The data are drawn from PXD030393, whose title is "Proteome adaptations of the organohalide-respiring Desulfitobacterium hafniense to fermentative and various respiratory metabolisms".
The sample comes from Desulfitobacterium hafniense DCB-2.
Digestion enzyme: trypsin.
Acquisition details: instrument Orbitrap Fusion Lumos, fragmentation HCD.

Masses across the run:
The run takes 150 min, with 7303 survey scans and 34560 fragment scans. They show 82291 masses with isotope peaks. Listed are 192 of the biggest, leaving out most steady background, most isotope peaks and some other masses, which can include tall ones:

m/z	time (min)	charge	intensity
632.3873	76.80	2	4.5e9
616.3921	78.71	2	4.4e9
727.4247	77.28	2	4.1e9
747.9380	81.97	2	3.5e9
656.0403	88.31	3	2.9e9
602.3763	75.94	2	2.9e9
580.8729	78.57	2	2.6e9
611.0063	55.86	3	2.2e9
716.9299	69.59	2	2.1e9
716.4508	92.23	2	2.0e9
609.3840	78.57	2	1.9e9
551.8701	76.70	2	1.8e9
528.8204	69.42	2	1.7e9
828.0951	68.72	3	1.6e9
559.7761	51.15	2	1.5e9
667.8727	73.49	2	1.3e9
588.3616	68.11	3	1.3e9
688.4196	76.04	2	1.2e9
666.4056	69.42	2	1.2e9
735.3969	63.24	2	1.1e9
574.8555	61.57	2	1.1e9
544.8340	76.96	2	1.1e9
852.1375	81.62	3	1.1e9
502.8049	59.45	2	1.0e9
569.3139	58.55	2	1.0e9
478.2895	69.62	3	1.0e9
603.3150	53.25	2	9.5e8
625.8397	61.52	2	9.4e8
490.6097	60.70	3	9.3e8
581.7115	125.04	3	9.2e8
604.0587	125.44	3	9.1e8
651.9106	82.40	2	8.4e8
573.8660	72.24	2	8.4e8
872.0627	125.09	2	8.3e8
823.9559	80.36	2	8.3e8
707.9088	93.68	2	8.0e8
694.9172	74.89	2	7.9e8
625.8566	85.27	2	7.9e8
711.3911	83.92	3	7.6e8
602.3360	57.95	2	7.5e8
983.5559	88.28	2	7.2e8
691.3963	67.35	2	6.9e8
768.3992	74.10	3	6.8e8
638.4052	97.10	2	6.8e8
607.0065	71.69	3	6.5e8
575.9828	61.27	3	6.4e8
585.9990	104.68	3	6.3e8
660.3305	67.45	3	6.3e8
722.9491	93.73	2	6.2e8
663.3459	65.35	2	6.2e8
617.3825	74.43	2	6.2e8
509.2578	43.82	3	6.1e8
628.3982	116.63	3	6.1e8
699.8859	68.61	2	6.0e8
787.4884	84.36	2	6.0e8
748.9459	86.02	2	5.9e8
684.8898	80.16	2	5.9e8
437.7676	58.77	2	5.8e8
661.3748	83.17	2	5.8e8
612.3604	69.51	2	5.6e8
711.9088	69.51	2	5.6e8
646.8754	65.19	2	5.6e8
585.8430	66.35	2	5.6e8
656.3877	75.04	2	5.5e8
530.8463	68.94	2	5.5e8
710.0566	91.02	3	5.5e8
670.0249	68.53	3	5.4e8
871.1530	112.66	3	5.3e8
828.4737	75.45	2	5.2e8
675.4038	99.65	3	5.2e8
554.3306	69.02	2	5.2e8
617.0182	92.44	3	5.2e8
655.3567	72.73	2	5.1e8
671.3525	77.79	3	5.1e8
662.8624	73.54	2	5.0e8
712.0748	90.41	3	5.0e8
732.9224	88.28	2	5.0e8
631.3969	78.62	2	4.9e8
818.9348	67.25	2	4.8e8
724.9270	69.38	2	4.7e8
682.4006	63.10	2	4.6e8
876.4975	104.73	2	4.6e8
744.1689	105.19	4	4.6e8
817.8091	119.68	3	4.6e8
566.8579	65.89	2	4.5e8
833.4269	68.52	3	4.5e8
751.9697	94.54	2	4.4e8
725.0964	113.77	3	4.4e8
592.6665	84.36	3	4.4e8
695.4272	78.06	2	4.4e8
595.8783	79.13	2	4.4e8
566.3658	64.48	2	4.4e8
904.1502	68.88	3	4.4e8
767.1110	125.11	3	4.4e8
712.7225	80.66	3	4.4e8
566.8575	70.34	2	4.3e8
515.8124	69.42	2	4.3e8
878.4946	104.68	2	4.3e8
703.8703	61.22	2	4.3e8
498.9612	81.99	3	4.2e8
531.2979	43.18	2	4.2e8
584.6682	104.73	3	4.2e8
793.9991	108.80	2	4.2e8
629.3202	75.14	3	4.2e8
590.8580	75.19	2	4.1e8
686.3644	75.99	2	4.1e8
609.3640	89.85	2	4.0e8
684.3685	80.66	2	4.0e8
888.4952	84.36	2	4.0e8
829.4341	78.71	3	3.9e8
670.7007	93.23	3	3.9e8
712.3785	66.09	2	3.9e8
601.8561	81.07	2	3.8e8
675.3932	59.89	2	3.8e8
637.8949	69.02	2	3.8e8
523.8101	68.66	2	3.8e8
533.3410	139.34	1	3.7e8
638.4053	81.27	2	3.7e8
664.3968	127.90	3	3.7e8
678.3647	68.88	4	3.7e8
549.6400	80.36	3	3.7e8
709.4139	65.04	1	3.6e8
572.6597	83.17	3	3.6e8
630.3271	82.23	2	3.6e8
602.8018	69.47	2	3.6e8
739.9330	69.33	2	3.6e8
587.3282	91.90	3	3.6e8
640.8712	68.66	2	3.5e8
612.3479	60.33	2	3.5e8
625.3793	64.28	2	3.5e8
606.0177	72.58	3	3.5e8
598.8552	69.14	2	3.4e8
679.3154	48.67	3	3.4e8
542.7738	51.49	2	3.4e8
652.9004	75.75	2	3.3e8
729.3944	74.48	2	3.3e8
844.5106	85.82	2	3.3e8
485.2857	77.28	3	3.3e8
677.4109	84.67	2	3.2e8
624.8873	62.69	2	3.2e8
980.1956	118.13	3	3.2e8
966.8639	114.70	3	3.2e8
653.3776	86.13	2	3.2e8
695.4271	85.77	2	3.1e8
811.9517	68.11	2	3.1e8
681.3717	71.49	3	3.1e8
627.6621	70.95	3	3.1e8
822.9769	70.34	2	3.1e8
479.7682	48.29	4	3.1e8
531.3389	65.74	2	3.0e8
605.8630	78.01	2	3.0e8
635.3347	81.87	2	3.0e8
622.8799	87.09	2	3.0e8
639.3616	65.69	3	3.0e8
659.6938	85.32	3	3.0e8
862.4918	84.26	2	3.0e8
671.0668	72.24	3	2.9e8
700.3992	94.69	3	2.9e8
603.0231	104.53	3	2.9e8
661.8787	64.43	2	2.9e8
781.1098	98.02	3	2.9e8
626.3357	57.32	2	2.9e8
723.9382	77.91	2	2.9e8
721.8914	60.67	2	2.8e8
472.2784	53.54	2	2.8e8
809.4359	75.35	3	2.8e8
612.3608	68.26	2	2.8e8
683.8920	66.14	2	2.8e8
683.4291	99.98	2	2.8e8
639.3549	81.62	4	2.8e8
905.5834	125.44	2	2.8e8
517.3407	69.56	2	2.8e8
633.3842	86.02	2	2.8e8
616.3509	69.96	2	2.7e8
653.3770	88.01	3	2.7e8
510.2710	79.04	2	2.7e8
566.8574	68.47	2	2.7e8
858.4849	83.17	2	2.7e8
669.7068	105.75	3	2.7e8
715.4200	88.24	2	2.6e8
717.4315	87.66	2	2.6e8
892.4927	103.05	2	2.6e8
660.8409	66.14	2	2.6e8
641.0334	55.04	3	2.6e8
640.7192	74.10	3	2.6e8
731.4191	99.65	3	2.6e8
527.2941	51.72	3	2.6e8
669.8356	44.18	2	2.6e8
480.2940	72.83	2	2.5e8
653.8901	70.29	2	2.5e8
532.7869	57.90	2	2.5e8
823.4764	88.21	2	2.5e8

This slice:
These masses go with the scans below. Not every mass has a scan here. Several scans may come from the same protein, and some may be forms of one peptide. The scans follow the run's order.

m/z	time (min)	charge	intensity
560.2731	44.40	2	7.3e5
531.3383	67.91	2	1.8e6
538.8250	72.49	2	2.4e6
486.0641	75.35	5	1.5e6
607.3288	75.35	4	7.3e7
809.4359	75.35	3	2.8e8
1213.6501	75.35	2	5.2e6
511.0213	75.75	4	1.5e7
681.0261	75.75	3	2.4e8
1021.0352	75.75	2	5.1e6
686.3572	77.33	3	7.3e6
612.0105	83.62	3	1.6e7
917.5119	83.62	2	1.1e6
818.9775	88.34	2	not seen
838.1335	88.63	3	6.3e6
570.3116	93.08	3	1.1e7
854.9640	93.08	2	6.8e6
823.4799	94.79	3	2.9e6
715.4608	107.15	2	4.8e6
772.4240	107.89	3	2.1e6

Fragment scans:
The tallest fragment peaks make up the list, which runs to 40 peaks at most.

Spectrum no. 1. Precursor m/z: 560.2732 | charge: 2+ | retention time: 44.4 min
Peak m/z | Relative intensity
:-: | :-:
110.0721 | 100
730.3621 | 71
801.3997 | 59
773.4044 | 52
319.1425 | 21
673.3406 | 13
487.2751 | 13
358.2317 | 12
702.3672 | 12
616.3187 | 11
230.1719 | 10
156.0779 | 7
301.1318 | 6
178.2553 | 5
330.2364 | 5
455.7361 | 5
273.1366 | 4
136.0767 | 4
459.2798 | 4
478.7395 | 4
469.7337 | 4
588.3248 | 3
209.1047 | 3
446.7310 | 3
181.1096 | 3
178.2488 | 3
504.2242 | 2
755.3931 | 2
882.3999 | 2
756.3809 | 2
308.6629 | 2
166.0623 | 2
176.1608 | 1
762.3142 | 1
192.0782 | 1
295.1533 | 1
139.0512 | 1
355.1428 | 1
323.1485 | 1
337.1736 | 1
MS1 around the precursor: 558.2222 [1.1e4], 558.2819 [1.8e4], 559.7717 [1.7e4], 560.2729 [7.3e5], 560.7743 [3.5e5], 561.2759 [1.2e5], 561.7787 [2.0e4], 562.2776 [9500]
Matches:
- (+229.16)-QEEGGAHY - confident
Protein: Dihydropteroate synthase DHPS (Dhaf_2792, B8FX97)
Peak annotations:
- imm. H, 110.07
- imm. Y, 136.08
- internal AH-CO, 181.11
- internal AH, 209.10
- cleaved tag, 230.17
- y2-H2O, 301.13
- y2, 319.14
- internal GGAH, 323.15
- a1, 330.24
- b1, 358.23
- a2, 459.28
- b7^2+, 469.73
- b2, 487.28
- y5, 504.22
- a3, 588.32
- b3, 616.32
- b4, 673.34
- a5, 702.37
- b5, 730.36
- y7, 762.31
- a6, 773.40
- b6, 801.40

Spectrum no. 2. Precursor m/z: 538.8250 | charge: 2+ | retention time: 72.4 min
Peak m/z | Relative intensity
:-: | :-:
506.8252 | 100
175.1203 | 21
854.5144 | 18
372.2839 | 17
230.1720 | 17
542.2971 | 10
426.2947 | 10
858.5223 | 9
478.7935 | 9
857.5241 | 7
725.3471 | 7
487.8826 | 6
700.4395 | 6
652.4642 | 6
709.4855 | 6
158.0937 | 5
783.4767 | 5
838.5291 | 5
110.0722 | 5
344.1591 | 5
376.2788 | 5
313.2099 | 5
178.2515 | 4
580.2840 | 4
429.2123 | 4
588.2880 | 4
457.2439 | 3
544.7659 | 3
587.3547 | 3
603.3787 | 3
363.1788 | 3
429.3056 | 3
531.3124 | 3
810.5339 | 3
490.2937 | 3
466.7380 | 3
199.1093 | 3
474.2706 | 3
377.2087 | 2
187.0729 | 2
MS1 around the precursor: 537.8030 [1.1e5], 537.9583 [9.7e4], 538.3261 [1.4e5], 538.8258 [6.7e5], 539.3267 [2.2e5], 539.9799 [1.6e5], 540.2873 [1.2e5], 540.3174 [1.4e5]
Matches:
- (+229.16)-M(+15.99)IIIGER - confident
Protein: Dihydropteroate synthase DHPS (Dhaf_2792, B8FX97)
Peak annotations:
- y1-NH3, 158.09
- y1, 175.12
- cleaved tag, 230.17
- y3-NH3, 344.16
- b1, 377.21
- b2-CH4SO, 426.29
- y4-NH3, 457.24
- y4, 474.27
- b2, 490.29
- prec-CH4SO^2+, 506.83
- y5, 587.35
- b3, 603.38
- b4-CH4SO, 652.46
- y6, 700.44
- b5-CH4SO, 709.49
- b6-CH4SO, 838.53

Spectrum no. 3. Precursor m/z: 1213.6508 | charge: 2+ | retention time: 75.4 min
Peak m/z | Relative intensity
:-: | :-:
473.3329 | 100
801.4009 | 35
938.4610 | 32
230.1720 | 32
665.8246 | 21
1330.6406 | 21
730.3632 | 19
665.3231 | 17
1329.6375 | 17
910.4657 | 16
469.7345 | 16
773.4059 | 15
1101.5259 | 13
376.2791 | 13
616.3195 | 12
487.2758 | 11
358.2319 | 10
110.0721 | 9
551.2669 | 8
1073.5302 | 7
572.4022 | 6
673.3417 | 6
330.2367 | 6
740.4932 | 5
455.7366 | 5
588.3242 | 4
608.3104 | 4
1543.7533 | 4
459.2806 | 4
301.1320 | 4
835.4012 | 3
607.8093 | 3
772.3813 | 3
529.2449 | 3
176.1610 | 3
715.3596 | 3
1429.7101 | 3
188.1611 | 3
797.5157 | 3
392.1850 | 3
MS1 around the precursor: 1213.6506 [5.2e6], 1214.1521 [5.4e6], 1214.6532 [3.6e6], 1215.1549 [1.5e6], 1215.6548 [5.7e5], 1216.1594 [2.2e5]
Compared with scan 1, this peptide measures about 1306.76 Da heavier. The peaks in common include that scan's b1, b2, b3, b4, b5 and b6.
Matches:
- (+229.16)-QEEGGAHYLDVNSGPAVPK(+229.16) - confident
Protein: Dihydropteroate synthase DHPS (Dhaf_2792, B8FX97)
Peak annotations:
- imm. H, 110.07
- cleaved tag, 230.17
- internal HY, 301.13
- a1, 330.24
- b1, 358.23
- y1, 376.28
- internal YLD, 392.19
- a2, 459.28
- y2, 473.33
- b2, 487.28
- internal HYLD, 529.24
- y3, 572.40
- a3, 588.32
- b9^2+, 607.81
- b9^2+ 13C, 608.31
- b3, 616.32
- b10^2+, 665.32
- b10^2+ 13C, 665.82
- b4, 673.34
- b5, 730.36
- y5, 740.49
- a6, 773.41
- y6, 797.52
- b6, 801.40
- b14-NH3^2+, 835.40
- a7, 910.47
- b7, 938.46
- a8, 1073.53
- b8, 1101.53
- b10, 1329.64
- b10 13C, 1330.64

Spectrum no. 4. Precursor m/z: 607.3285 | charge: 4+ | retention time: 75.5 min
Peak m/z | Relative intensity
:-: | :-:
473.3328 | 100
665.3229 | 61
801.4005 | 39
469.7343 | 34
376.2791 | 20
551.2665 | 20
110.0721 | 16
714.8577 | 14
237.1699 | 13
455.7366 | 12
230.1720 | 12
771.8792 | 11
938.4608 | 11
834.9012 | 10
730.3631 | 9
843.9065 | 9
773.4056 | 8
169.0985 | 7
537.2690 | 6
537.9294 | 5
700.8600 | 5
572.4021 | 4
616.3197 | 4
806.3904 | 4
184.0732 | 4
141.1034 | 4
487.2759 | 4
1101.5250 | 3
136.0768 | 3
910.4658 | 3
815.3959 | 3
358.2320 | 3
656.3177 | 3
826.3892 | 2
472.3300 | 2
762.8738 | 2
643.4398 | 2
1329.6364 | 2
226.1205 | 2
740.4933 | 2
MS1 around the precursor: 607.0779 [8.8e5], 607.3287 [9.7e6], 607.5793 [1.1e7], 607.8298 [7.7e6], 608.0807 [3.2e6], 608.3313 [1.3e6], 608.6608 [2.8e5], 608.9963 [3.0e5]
The same neutral mass as scan 3, at another charge and at about the same time. The peaks in common include scan 3's b7, b8, b10, b10^2+, y1, y2, y3 and y5.
Matches:
- (+229.16)-QEEGGAHYLDVNSGPAVPK(+229.16) - confident
Protein: Dihydropteroate synthase DHPS (Dhaf_2792, B8FX97)
Peak annotations:
- imm. H, 110.07
- imm. Y, 136.08
- internal PA-CO, 141.10
- internal PA, 169.10
- internal GPA, 226.12
- cleaved tag, 230.17
- y2^2+, 237.17
- b1, 358.23
- y1, 376.28
- b7^2+, 469.73
- y2, 473.33
- b2, 487.28
- b8^2+, 551.27
- y3, 572.40
- b3, 616.32
- y4, 643.44
- b4-NH3, 656.32
- b10^2+, 665.32
- b11^2+, 714.86
- b5, 730.36
- y5, 740.49
- b12-H2O^2+, 762.87
- b12^2+, 771.88
- a6, 773.41
- b6, 801.40
- b13-H2O^2+, 806.39
- b13^2+, 815.40
- b14-H2O^2+, 834.90
- b14^2+, 843.91
- a7, 910.47
- b7, 938.46
- b8, 1101.53
- b10, 1329.64

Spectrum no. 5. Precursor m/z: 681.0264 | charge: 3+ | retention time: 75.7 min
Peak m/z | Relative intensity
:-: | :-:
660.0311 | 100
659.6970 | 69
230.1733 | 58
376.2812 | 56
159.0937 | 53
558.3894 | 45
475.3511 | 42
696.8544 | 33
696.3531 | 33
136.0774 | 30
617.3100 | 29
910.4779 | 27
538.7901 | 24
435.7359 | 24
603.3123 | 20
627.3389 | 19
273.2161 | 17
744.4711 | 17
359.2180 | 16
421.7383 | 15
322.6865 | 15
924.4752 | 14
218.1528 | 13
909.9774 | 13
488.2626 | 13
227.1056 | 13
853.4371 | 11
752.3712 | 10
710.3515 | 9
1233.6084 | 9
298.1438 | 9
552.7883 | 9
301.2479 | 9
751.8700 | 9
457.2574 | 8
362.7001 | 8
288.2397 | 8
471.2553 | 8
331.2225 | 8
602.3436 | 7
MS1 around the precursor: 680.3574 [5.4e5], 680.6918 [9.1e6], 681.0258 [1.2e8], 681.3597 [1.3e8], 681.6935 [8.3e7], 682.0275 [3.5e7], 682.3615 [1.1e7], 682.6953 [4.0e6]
Matches:
- (+229.16)-EERPEAYEWM(+15.99)VK(+229.16) - confident
Protein: Dihydropteroate synthase DHPS (Dhaf_2792, B8FX97)
Peak annotations:
- imm. Y, 136.08
- imm. W, 159.09
- internal PE, 227.11
- cleaved tag, 230.17
- internal PEA, 298.14
- b3^2+, 322.69
- a1, 331.22
- b1, 359.22
- b4-NH3^2+, 362.70
- y1, 376.28
- b5^2+, 435.74
- b6^2+, 471.26
- y2, 475.35
- b2, 488.26
- b7^2+, 552.79
- y3-CH4SO, 558.39
- b8^2+, 617.31
- b3-NH3, 627.34
- prec-CH4SO^3+, 659.70
- prec-CH4SO^3+ 13C, 660.03
- b9^2+, 710.35
- y4-CH4SO, 744.47
- b5-NH3, 853.44
- b6-NH3, 924.48
- b8, 1233.61

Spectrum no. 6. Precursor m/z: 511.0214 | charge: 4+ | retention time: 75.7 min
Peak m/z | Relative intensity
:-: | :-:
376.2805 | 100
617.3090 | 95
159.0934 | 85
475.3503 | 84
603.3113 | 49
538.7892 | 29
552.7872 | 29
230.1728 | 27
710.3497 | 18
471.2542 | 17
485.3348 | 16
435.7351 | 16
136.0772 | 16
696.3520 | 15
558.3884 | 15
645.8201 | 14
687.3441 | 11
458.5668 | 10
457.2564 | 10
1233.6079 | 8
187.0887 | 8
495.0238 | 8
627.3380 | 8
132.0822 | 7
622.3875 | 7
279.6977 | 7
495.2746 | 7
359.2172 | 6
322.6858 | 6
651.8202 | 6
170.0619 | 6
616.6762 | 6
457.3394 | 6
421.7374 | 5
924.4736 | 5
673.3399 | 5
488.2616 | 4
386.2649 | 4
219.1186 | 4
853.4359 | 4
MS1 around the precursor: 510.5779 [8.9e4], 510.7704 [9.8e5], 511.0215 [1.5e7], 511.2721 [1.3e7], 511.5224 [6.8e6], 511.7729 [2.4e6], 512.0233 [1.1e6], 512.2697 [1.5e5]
The same neutral mass as scan 5, at another charge and at about the same time. The peaks in common include that scan's b5^2+, b6^2+, b7^2+, b8, b8^2+, b9^2+, y1 and y2.
Matches:
- (+229.16)-EERPEAYEWM(+15.99)VK(+229.16) - confident
Protein: Dihydropteroate synthase DHPS (Dhaf_2792, B8FX97)
Peak annotations:
- imm. Y, 136.08
- imm. W, 159.09
- cleaved tag, 230.17
- b3^2+, 322.69
- b1, 359.22
- y1, 376.28
- b5^2+, 435.74
- y2-H2O, 457.34
- b6^2+, 471.25
- y2, 475.35
- b2, 488.26
- prec-CH4SO^4+, 495.02
- prec-CH4SO^4+ 13C, 495.27
- b7^2+, 552.79
- y3-CH4SO, 558.39
- b8^2+, 617.31
- y3, 622.39
- b3-NH3, 627.34
- b9^2+, 710.35
- b5-NH3, 853.44
- b6-NH3, 924.47
- b8, 1233.61

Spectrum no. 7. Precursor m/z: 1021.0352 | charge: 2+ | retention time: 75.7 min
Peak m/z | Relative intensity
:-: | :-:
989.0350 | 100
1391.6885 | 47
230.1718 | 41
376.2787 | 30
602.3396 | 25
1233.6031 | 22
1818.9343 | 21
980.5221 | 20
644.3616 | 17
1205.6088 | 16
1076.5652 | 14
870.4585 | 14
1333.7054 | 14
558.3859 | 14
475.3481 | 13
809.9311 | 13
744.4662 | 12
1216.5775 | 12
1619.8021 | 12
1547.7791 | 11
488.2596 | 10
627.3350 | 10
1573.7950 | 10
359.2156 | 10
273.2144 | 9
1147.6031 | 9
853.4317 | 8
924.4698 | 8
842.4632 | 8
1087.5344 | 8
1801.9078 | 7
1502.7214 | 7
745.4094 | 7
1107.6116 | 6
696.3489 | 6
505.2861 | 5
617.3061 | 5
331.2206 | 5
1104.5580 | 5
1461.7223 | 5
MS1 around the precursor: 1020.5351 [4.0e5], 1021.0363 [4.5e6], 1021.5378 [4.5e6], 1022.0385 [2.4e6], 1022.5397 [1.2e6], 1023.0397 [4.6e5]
Same neutral mass as scan 6, in a different charge state and at about the same time. Shared peaks include scan 6's b1, b2, b8, b8^2+, y1 and y2.
Matches:
- (+229.16)-EERPEAYEWM(+15.99)VK(+229.16) - confident
Protein: Dihydropteroate synthase DHPS (Dhaf_2792, B8FX97)
Peak annotations:
- cleaved tag, 230.17
- a1, 331.22
- b1, 359.22
- y1, 376.28
- y2, 475.35
- b2, 488.26
- y3-CH4SO, 558.39
- b8^2+, 617.31
- b3-NH3, 627.34
- b3, 644.36
- y4-CH4SO, 744.47
- a5, 842.46
- b5-NH3, 853.43
- b5, 870.46
- b6-NH3, 924.47
- prec-CH4SO^2+, 989.04
- a7, 1076.57
- b7-NH3, 1087.53
- b7, 1104.56
- y7-CH4SO, 1107.61
- a8, 1205.61
- b8-NH3, 1216.58
- b8, 1233.60
- y9-CH4SO, 1333.71
- b10-CH4SO, 1502.72

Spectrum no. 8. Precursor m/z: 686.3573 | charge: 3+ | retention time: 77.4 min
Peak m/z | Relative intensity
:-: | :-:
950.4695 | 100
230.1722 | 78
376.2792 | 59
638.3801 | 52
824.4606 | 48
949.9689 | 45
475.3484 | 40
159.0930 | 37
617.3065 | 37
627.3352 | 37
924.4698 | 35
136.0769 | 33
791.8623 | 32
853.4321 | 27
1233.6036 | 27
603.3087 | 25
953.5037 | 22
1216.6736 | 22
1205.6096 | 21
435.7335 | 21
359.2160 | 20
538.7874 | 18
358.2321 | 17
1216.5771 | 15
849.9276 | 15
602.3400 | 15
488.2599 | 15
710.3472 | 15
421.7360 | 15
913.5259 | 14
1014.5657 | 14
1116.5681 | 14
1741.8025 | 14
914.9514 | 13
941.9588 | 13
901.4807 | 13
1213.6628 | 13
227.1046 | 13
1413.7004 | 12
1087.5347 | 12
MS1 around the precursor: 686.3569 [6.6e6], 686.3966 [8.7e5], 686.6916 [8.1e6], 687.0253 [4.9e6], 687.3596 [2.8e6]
Relative to scan 5, the neutral mass is about 15.99 Da heavier. Recurring here: that scan's b1, b2, b5^2+, b8, b8^2+, b9^2+, y1 and y2.
Matches:
- (+229.16)-EERPEAYEWM(+31.99)VK(+229.16) - fairly confident
Protein: Dihydropteroate synthase DHPS (Dhaf_2792, B8FX97)
Peak annotations:
- imm. Y, 136.08
- imm. W, 159.09
- internal PE, 227.10
- cleaved tag, 230.17
- b1, 359.22
- y1, 376.28
- b5^2+, 435.73
- y2, 475.35
- b2, 488.26
- b8^2+, 617.31
- b3-NH3, 627.34
- y3, 638.38
- b9^2+, 710.35
- b10^2+, 791.86
- y4, 824.46
- y11^2+, 849.93
- b5-NH3, 853.43
- b6-NH3, 924.47
- y5, 953.50
- b7-NH3, 1087.53
- y6, 1116.57
- a8, 1205.61
- b8-NH3, 1216.58
- b8, 1233.60
- y9, 1413.70

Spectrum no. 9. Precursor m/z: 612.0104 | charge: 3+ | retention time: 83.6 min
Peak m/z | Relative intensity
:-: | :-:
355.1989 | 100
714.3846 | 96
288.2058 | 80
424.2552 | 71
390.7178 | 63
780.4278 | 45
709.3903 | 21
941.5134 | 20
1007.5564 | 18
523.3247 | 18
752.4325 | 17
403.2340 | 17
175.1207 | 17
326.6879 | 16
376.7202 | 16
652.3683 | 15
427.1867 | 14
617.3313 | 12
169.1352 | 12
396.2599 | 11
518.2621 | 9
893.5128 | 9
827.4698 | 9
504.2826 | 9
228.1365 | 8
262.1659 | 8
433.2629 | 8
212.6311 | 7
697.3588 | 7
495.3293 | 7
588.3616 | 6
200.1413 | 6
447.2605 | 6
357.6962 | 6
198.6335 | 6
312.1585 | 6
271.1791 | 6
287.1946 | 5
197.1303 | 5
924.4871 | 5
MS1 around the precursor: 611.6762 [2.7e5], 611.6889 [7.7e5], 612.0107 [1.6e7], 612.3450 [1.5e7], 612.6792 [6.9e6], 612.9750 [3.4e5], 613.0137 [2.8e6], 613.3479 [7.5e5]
Matches:
- (+229.16)-GHVEGAINIPVDDLR - confident
Protein: FAD-dependent pyridine nucleotide-disulphide oxidoreductase (Dhaf_1505, B8FP32)
Peak annotations:
- internal PV-CO, 169.14
- y1, 175.12
- internal PV, 197.13
- internal IN-CO, 200.14
- b2^2+, 212.63
- internal IN, 228.14
- b3^2+, 262.17
- y2-NH3, 271.18
- b1, 287.19
- y2, 288.21
- internal PVD, 312.16
- b4^2+, 326.69
- b5^2+, 355.20
- y6^2+, 357.70
- b6^2+, 390.72
- a2, 396.26
- y3, 403.23
- b2, 424.26
- internal PVDD, 427.19
- b7^2+, 447.26
- a3, 495.33
- b8^2+, 504.28
- y4, 518.26
- b3, 523.32
- y5, 617.33
- b4, 652.37
- y6-NH3, 697.36
- b5, 709.39
- y6, 714.38
- a6, 752.43
- b6, 780.43
- y7, 827.47
- b7, 893.51
- y8-NH3, 924.49
- y8, 941.51
- b8, 1007.56

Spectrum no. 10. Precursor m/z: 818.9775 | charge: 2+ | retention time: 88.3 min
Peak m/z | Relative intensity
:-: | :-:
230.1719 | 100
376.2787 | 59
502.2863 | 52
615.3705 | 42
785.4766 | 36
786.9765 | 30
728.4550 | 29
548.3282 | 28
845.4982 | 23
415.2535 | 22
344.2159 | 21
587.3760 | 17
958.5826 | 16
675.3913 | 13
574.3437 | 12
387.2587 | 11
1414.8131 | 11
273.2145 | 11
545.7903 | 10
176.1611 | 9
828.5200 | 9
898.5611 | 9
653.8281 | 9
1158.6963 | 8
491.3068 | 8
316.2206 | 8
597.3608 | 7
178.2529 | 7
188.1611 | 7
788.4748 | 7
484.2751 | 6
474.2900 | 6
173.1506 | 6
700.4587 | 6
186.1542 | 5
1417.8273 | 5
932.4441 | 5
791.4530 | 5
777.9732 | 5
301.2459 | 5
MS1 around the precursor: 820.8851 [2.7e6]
Matches:
- (+229.16)-NASLIGLTM(+15.99)DK(+229.16) - confident
Protein: Dihydropteroate synthase DHPS (Dhaf_2792, B8FX97)
Peak annotations:
- cleaved tag, 230.17
- a1, 316.22
- b1, 344.22
- y1, 376.28
- a2, 387.26
- b2, 415.25
- a3, 474.29
- b3-H2O, 484.28
- y2, 491.31
- b3, 502.29
- y3-CH4SO, 574.34
- a4, 587.38
- b4-H2O, 597.36
- b4, 615.37
- y4-CH4SO, 675.39
- a5, 700.46
- b5, 728.46
- b6, 785.48
- prec-CH4SO^2+, 786.98
- y5-CH4SO, 788.47
- y6-CH4SO, 845.50
- b7, 898.56
- y7-CH4SO, 958.58
- y9-CH4SO, 1158.70

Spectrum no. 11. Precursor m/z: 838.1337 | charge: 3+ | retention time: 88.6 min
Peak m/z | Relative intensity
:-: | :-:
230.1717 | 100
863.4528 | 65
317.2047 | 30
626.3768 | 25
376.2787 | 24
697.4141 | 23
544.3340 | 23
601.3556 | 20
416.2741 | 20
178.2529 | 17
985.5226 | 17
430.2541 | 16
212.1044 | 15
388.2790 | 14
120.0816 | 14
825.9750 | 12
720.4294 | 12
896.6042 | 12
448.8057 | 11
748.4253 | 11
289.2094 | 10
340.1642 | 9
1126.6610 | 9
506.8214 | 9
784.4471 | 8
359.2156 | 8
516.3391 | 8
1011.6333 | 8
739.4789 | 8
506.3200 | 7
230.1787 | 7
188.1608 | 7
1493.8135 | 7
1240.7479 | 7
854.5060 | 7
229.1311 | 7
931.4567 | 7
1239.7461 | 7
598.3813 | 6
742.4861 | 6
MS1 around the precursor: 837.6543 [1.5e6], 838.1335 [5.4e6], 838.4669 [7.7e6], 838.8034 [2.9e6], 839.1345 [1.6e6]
Matches:
- (+229.16)-SVQGFDPNQALDDYK(+229.16)K(+229.16) - confident
Protein: FAD-dependent pyridine nucleotide-disulphide oxidoreductase (Dhaf_1505, B8FP32)
Peak annotations:
- imm. F, 120.08
- internal PN, 212.10
- cleaved tag, 230.17
- a1, 289.21
- b1, 317.20
- internal PNQ, 340.16
- y1, 376.28
- a2, 388.28
- b2, 416.27
- y3^2+, 448.81
- y4^2+, 506.32
- y4^2+ 13C, 506.82
- a3, 516.34
- b3, 544.33
- b4, 601.36
- a5, 720.43
- b5, 748.43
- b6, 863.45
- y3, 896.60
- y4, 1011.63
- y5, 1126.66
- y6, 1239.75
- y6 13C, 1240.75

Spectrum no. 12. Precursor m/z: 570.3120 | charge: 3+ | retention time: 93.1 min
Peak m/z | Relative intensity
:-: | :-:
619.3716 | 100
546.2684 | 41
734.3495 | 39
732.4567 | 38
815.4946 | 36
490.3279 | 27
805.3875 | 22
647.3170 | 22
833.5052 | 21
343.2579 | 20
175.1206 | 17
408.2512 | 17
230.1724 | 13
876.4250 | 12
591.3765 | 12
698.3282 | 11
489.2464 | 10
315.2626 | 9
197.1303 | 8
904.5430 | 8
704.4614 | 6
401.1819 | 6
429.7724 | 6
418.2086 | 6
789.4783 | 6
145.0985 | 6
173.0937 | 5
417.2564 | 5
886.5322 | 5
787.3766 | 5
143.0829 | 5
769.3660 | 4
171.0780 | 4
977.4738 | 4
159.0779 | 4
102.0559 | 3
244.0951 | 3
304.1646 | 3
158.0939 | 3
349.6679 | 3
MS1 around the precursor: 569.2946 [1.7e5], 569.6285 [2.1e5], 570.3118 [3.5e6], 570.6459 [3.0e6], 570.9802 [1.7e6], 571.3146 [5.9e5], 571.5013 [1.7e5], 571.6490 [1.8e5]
Matches:
- (+229.16)-IFELTAASTGANER - confident
Protein: FAD-dependent pyridine nucleotide-disulphide oxidoreductase (Dhaf_1505, B8FP32)
Peak annotations:
- imm. E, 102.06
- internal AA, 143.08
- internal TA-CO, 145.10
- y1-NH3, 158.09
- internal AS, 159.08
- internal TA, 173.09
- y1, 175.12
- cleaved tag, 230.17
- internal NE, 244.10
- y2, 304.16
- a1, 315.26
- b1, 343.26
- y3-NH3, 401.18
- y3, 418.21
- y4, 489.25
- b2, 490.33
- y5, 546.27
- a3, 591.38
- b3, 619.37
- y6, 647.32
- a4, 704.46
- b4, 732.46
- y7, 734.35
- y8-H2O, 787.38
- y8, 805.39
- b5-H2O, 815.49
- b5, 833.51
- y9, 876.43
- b6-H2O, 886.53
- b6, 904.54
- y10, 977.47

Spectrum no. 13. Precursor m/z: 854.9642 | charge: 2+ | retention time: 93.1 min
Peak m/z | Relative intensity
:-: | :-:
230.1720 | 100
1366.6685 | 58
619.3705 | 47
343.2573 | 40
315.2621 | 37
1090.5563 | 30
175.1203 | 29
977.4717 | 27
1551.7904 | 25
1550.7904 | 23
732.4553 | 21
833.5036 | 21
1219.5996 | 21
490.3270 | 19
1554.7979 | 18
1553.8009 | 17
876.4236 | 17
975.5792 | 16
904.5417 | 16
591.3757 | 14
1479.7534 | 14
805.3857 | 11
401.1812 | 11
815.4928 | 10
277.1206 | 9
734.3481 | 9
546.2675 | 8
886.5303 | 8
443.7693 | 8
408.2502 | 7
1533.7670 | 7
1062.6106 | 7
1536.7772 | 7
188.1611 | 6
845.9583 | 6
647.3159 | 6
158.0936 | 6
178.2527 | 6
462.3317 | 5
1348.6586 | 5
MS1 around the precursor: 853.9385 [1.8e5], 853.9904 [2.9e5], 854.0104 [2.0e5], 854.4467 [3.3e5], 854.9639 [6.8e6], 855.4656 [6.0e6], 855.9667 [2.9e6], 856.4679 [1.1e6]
The same neutral mass as scan 12, at another charge and at about the same time. Recurring here: that scan's b6, y1, y5, y6, y7, y8, y9 and y10.
Matches:
- (+229.16)-IFELTAASTGANER - confident
Protein: FAD-dependent pyridine nucleotide-disulphide oxidoreductase (Dhaf_1505, B8FP32)
Peak annotations:
- y1-NH3, 158.09
- y1, 175.12
- cleaved tag, 230.17
- internal FE, 277.12
- a1, 315.26
- b1, 343.26
- y3-NH3, 401.18
- a2, 462.33
- b2, 490.33
- y5, 546.27
- a3, 591.38
- b3, 619.37
- y6, 647.32
- b4, 732.46
- y7, 734.35
- y8, 805.39
- b5-H2O, 815.49
- b5, 833.50
- prec-H2O^2+, 845.96
- y9, 876.42
- b6-H2O, 886.53
- b6, 904.54
- b7, 975.58
- y10, 977.47
- b8, 1062.61
- y11, 1090.56
- y12, 1219.60
- y13-H2O, 1348.66
- y13, 1366.67

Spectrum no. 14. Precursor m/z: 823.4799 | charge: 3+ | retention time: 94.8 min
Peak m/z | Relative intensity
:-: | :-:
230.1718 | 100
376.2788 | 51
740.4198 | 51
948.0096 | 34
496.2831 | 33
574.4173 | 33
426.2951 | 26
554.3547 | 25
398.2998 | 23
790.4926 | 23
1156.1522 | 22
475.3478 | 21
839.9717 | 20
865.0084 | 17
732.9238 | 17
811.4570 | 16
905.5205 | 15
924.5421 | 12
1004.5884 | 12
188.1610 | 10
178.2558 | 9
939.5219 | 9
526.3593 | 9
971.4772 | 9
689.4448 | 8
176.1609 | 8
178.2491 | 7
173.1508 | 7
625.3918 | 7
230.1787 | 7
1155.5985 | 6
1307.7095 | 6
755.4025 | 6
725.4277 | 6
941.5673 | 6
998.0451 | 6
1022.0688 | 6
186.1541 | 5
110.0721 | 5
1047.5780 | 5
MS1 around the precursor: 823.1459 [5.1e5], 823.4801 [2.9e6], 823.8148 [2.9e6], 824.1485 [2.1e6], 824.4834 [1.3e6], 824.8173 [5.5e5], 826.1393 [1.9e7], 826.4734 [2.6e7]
Matches:
- (+229.16)-MRQQAWHVLPW(+3.99)LDVVK(+229.16) - doubtful
- (+229.16)-MRQQAW(+3.99)HVLPWLDVVK(+229.16) - doubtful
Protein: P-type Ca(2+) transporter (Dhaf_3915, B8FSE2), if the peptide is right
Peak annotations, assuming the first:
- imm. H, 110.07
- cleaved tag, 230.17
- y1, 376.28
- y2, 475.35
- y3, 574.42
- y4, 689.44
- b13^2+, 948.01

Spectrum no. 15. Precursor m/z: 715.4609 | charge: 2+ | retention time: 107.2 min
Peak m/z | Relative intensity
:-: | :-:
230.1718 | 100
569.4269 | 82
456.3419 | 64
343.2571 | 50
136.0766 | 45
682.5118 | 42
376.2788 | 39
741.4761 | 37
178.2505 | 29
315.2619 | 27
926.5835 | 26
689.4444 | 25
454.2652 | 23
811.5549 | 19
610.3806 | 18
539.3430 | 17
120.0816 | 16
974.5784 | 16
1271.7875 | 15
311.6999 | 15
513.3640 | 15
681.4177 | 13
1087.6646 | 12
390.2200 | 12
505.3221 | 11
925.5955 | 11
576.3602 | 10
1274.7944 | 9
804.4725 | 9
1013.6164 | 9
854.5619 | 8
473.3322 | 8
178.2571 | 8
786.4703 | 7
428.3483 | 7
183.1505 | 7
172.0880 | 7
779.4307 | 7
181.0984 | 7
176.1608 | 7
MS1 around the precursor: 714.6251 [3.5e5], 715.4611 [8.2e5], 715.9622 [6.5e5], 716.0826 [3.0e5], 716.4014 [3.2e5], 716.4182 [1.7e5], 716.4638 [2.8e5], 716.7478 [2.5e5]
Matches:
- (+229.16)-LLGLDLAEK(+229.16) - confident
Protein: DNA topoisomerase 1 (topA, B8FRH3)
Peak annotations:
- cleaved tag, 230.17
- a1, 315.26
- b1, 343.26
- y1, 376.28
- a2, 428.35
- b2, 456.34
- y2, 505.32
- b3, 513.36
- y3, 576.36
- y4, 689.44
- b5, 741.48
- y5, 804.47
- b6, 854.56
- b7, 925.60
- y7, 974.58
- y8, 1087.66

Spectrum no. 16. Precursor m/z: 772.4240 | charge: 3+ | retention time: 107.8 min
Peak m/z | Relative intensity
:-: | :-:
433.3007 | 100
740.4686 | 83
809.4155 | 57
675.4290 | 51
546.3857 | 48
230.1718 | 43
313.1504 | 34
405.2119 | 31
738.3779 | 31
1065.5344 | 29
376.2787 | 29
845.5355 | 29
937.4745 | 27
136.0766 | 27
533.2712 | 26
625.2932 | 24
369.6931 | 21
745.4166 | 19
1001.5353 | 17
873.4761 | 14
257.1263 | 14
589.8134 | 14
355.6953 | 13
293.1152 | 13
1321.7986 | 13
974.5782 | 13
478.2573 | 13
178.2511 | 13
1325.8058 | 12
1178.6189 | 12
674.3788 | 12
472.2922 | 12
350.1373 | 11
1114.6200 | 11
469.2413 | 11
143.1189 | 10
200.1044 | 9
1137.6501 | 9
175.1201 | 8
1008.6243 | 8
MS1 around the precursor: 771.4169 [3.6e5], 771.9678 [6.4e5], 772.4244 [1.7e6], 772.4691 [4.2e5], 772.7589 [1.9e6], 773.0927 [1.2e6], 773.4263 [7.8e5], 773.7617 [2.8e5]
Matches:
- (+229.16)-TM(+15.99)M(+15.99)LAQQLYEGIELGK(+229.16) - confident
Protein: DNA topoisomerase 1 (topA, B8FRH3)
Peak annotations:
- imm. Y, 136.08
- internal AQ, 200.10
- cleaved tag, 230.17
- internal QQ, 257.13
- internal YE, 293.12
- internal YEG, 350.14
- y1, 376.28
- y2, 433.30
- b2, 478.26
- y3, 546.39
- b3, 625.29
- b4-CH4SO, 674.38
- y4, 675.43
- b4, 738.38
- y11-NH3^2+, 745.42
- b5, 809.42
- y6, 845.54
- b6-CH4SO, 873.48
- b6, 937.47
- y7, 974.58
- b7-CH4SO, 1001.54
- b7, 1065.53
- b8-CH4SO, 1114.62
- y8, 1137.65
- b8, 1178.62

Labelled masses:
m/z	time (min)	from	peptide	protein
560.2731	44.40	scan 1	(+229.16)-QEEGGAHY	Dihydropteroate synthase DHPS (B8FX97)
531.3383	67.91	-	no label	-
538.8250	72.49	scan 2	(+229.16)-M(+15.99)IIIGER	Dihydropteroate synthase DHPS (B8FX97)
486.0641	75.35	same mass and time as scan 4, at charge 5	(+229.16)-QEEGGAHYLDVNSGPAVPK(+229.16)	Dihydropteroate synthase DHPS (B8FX97)
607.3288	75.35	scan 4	(+229.16)-QEEGGAHYLDVNSGPAVPK(+229.16)	Dihydropteroate synthase DHPS (B8FX97)
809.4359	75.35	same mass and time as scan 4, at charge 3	(+229.16)-QEEGGAHYLDVNSGPAVPK(+229.16)	Dihydropteroate synthase DHPS (B8FX97)
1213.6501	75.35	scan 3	(+229.16)-QEEGGAHYLDVNSGPAVPK(+229.16)	Dihydropteroate synthase DHPS (B8FX97)
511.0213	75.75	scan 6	(+229.16)-EERPEAYEWM(+15.99)VK(+229.16)	Dihydropteroate synthase DHPS (B8FX97)
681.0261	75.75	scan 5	(+229.16)-EERPEAYEWM(+15.99)VK(+229.16)	Dihydropteroate synthase DHPS (B8FX97)
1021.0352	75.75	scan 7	(+229.16)-EERPEAYEWM(+15.99)VK(+229.16)	Dihydropteroate synthase DHPS (B8FX97)
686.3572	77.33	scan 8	(+229.16)-EERPEAYEWM(+31.99)VK(+229.16)	Dihydropteroate synthase DHPS (B8FX97)
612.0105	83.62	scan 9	(+229.16)-GHVEGAINIPVDDLR	FAD-dependent pyridine nucleotide-disulphide oxidoreductase (B8FP32)
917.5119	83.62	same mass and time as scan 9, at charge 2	(+229.16)-GHVEGAINIPVDDLR	FAD-dependent pyridine nucleotide-disulphide oxidoreductase (B8FP32)
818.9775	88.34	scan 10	(+229.16)-NASLIGLTM(+15.99)DK(+229.16)	Dihydropteroate synthase DHPS (B8FX97)
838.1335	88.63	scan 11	(+229.16)-SVQGFDPNQALDDYK(+229.16)K(+229.16)	FAD-dependent pyridine nucleotide-disulphide oxidoreductase (B8FP32)
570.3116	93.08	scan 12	(+229.16)-IFELTAASTGANER	FAD-dependent pyridine nucleotide-disulphide oxidoreductase (B8FP32)
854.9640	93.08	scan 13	(+229.16)-IFELTAASTGANER	FAD-dependent pyridine nucleotide-disulphide oxidoreductase (B8FP32)
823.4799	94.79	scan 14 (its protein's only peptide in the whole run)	(+229.16)-MRQQAWHVLPW(+3.99)LDVVK(+229.16) (only a guess)	P-type Ca(2+) transporter (B8FSE2), if the peptide is right (rests on one peptide)
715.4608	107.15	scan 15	(+229.16)-LLGLDLAEK(+229.16)	topA
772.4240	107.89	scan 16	(+229.16)-TM(+15.99)M(+15.99)LAQQLYEGIELGK(+229.16)	topA

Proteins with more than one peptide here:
- Scans 1, 2, 3, 4, 5, 6, 7, 8 and 10: 5 peptides of Dihydropteroate synthase DHPS (Dhaf_2792, B8FX97). These scans cover residues 1-7, 34-64 and 118-128 of its 264 residues.
- Scans 9, 11, 12 and 13: 3 peptides of FAD-dependent pyridine nucleotide-disulphide oxidoreductase (Dhaf_1505, B8FP32). These scans cover residues 334-347, 481-495 and 542-557 of its 581 residues.
- Scans 15 and 16: 2 peptides of DNA topoisomerase 1 (topA, B8FRH3). These scans cover residues 97-105 and 274-289 of its 696 residues.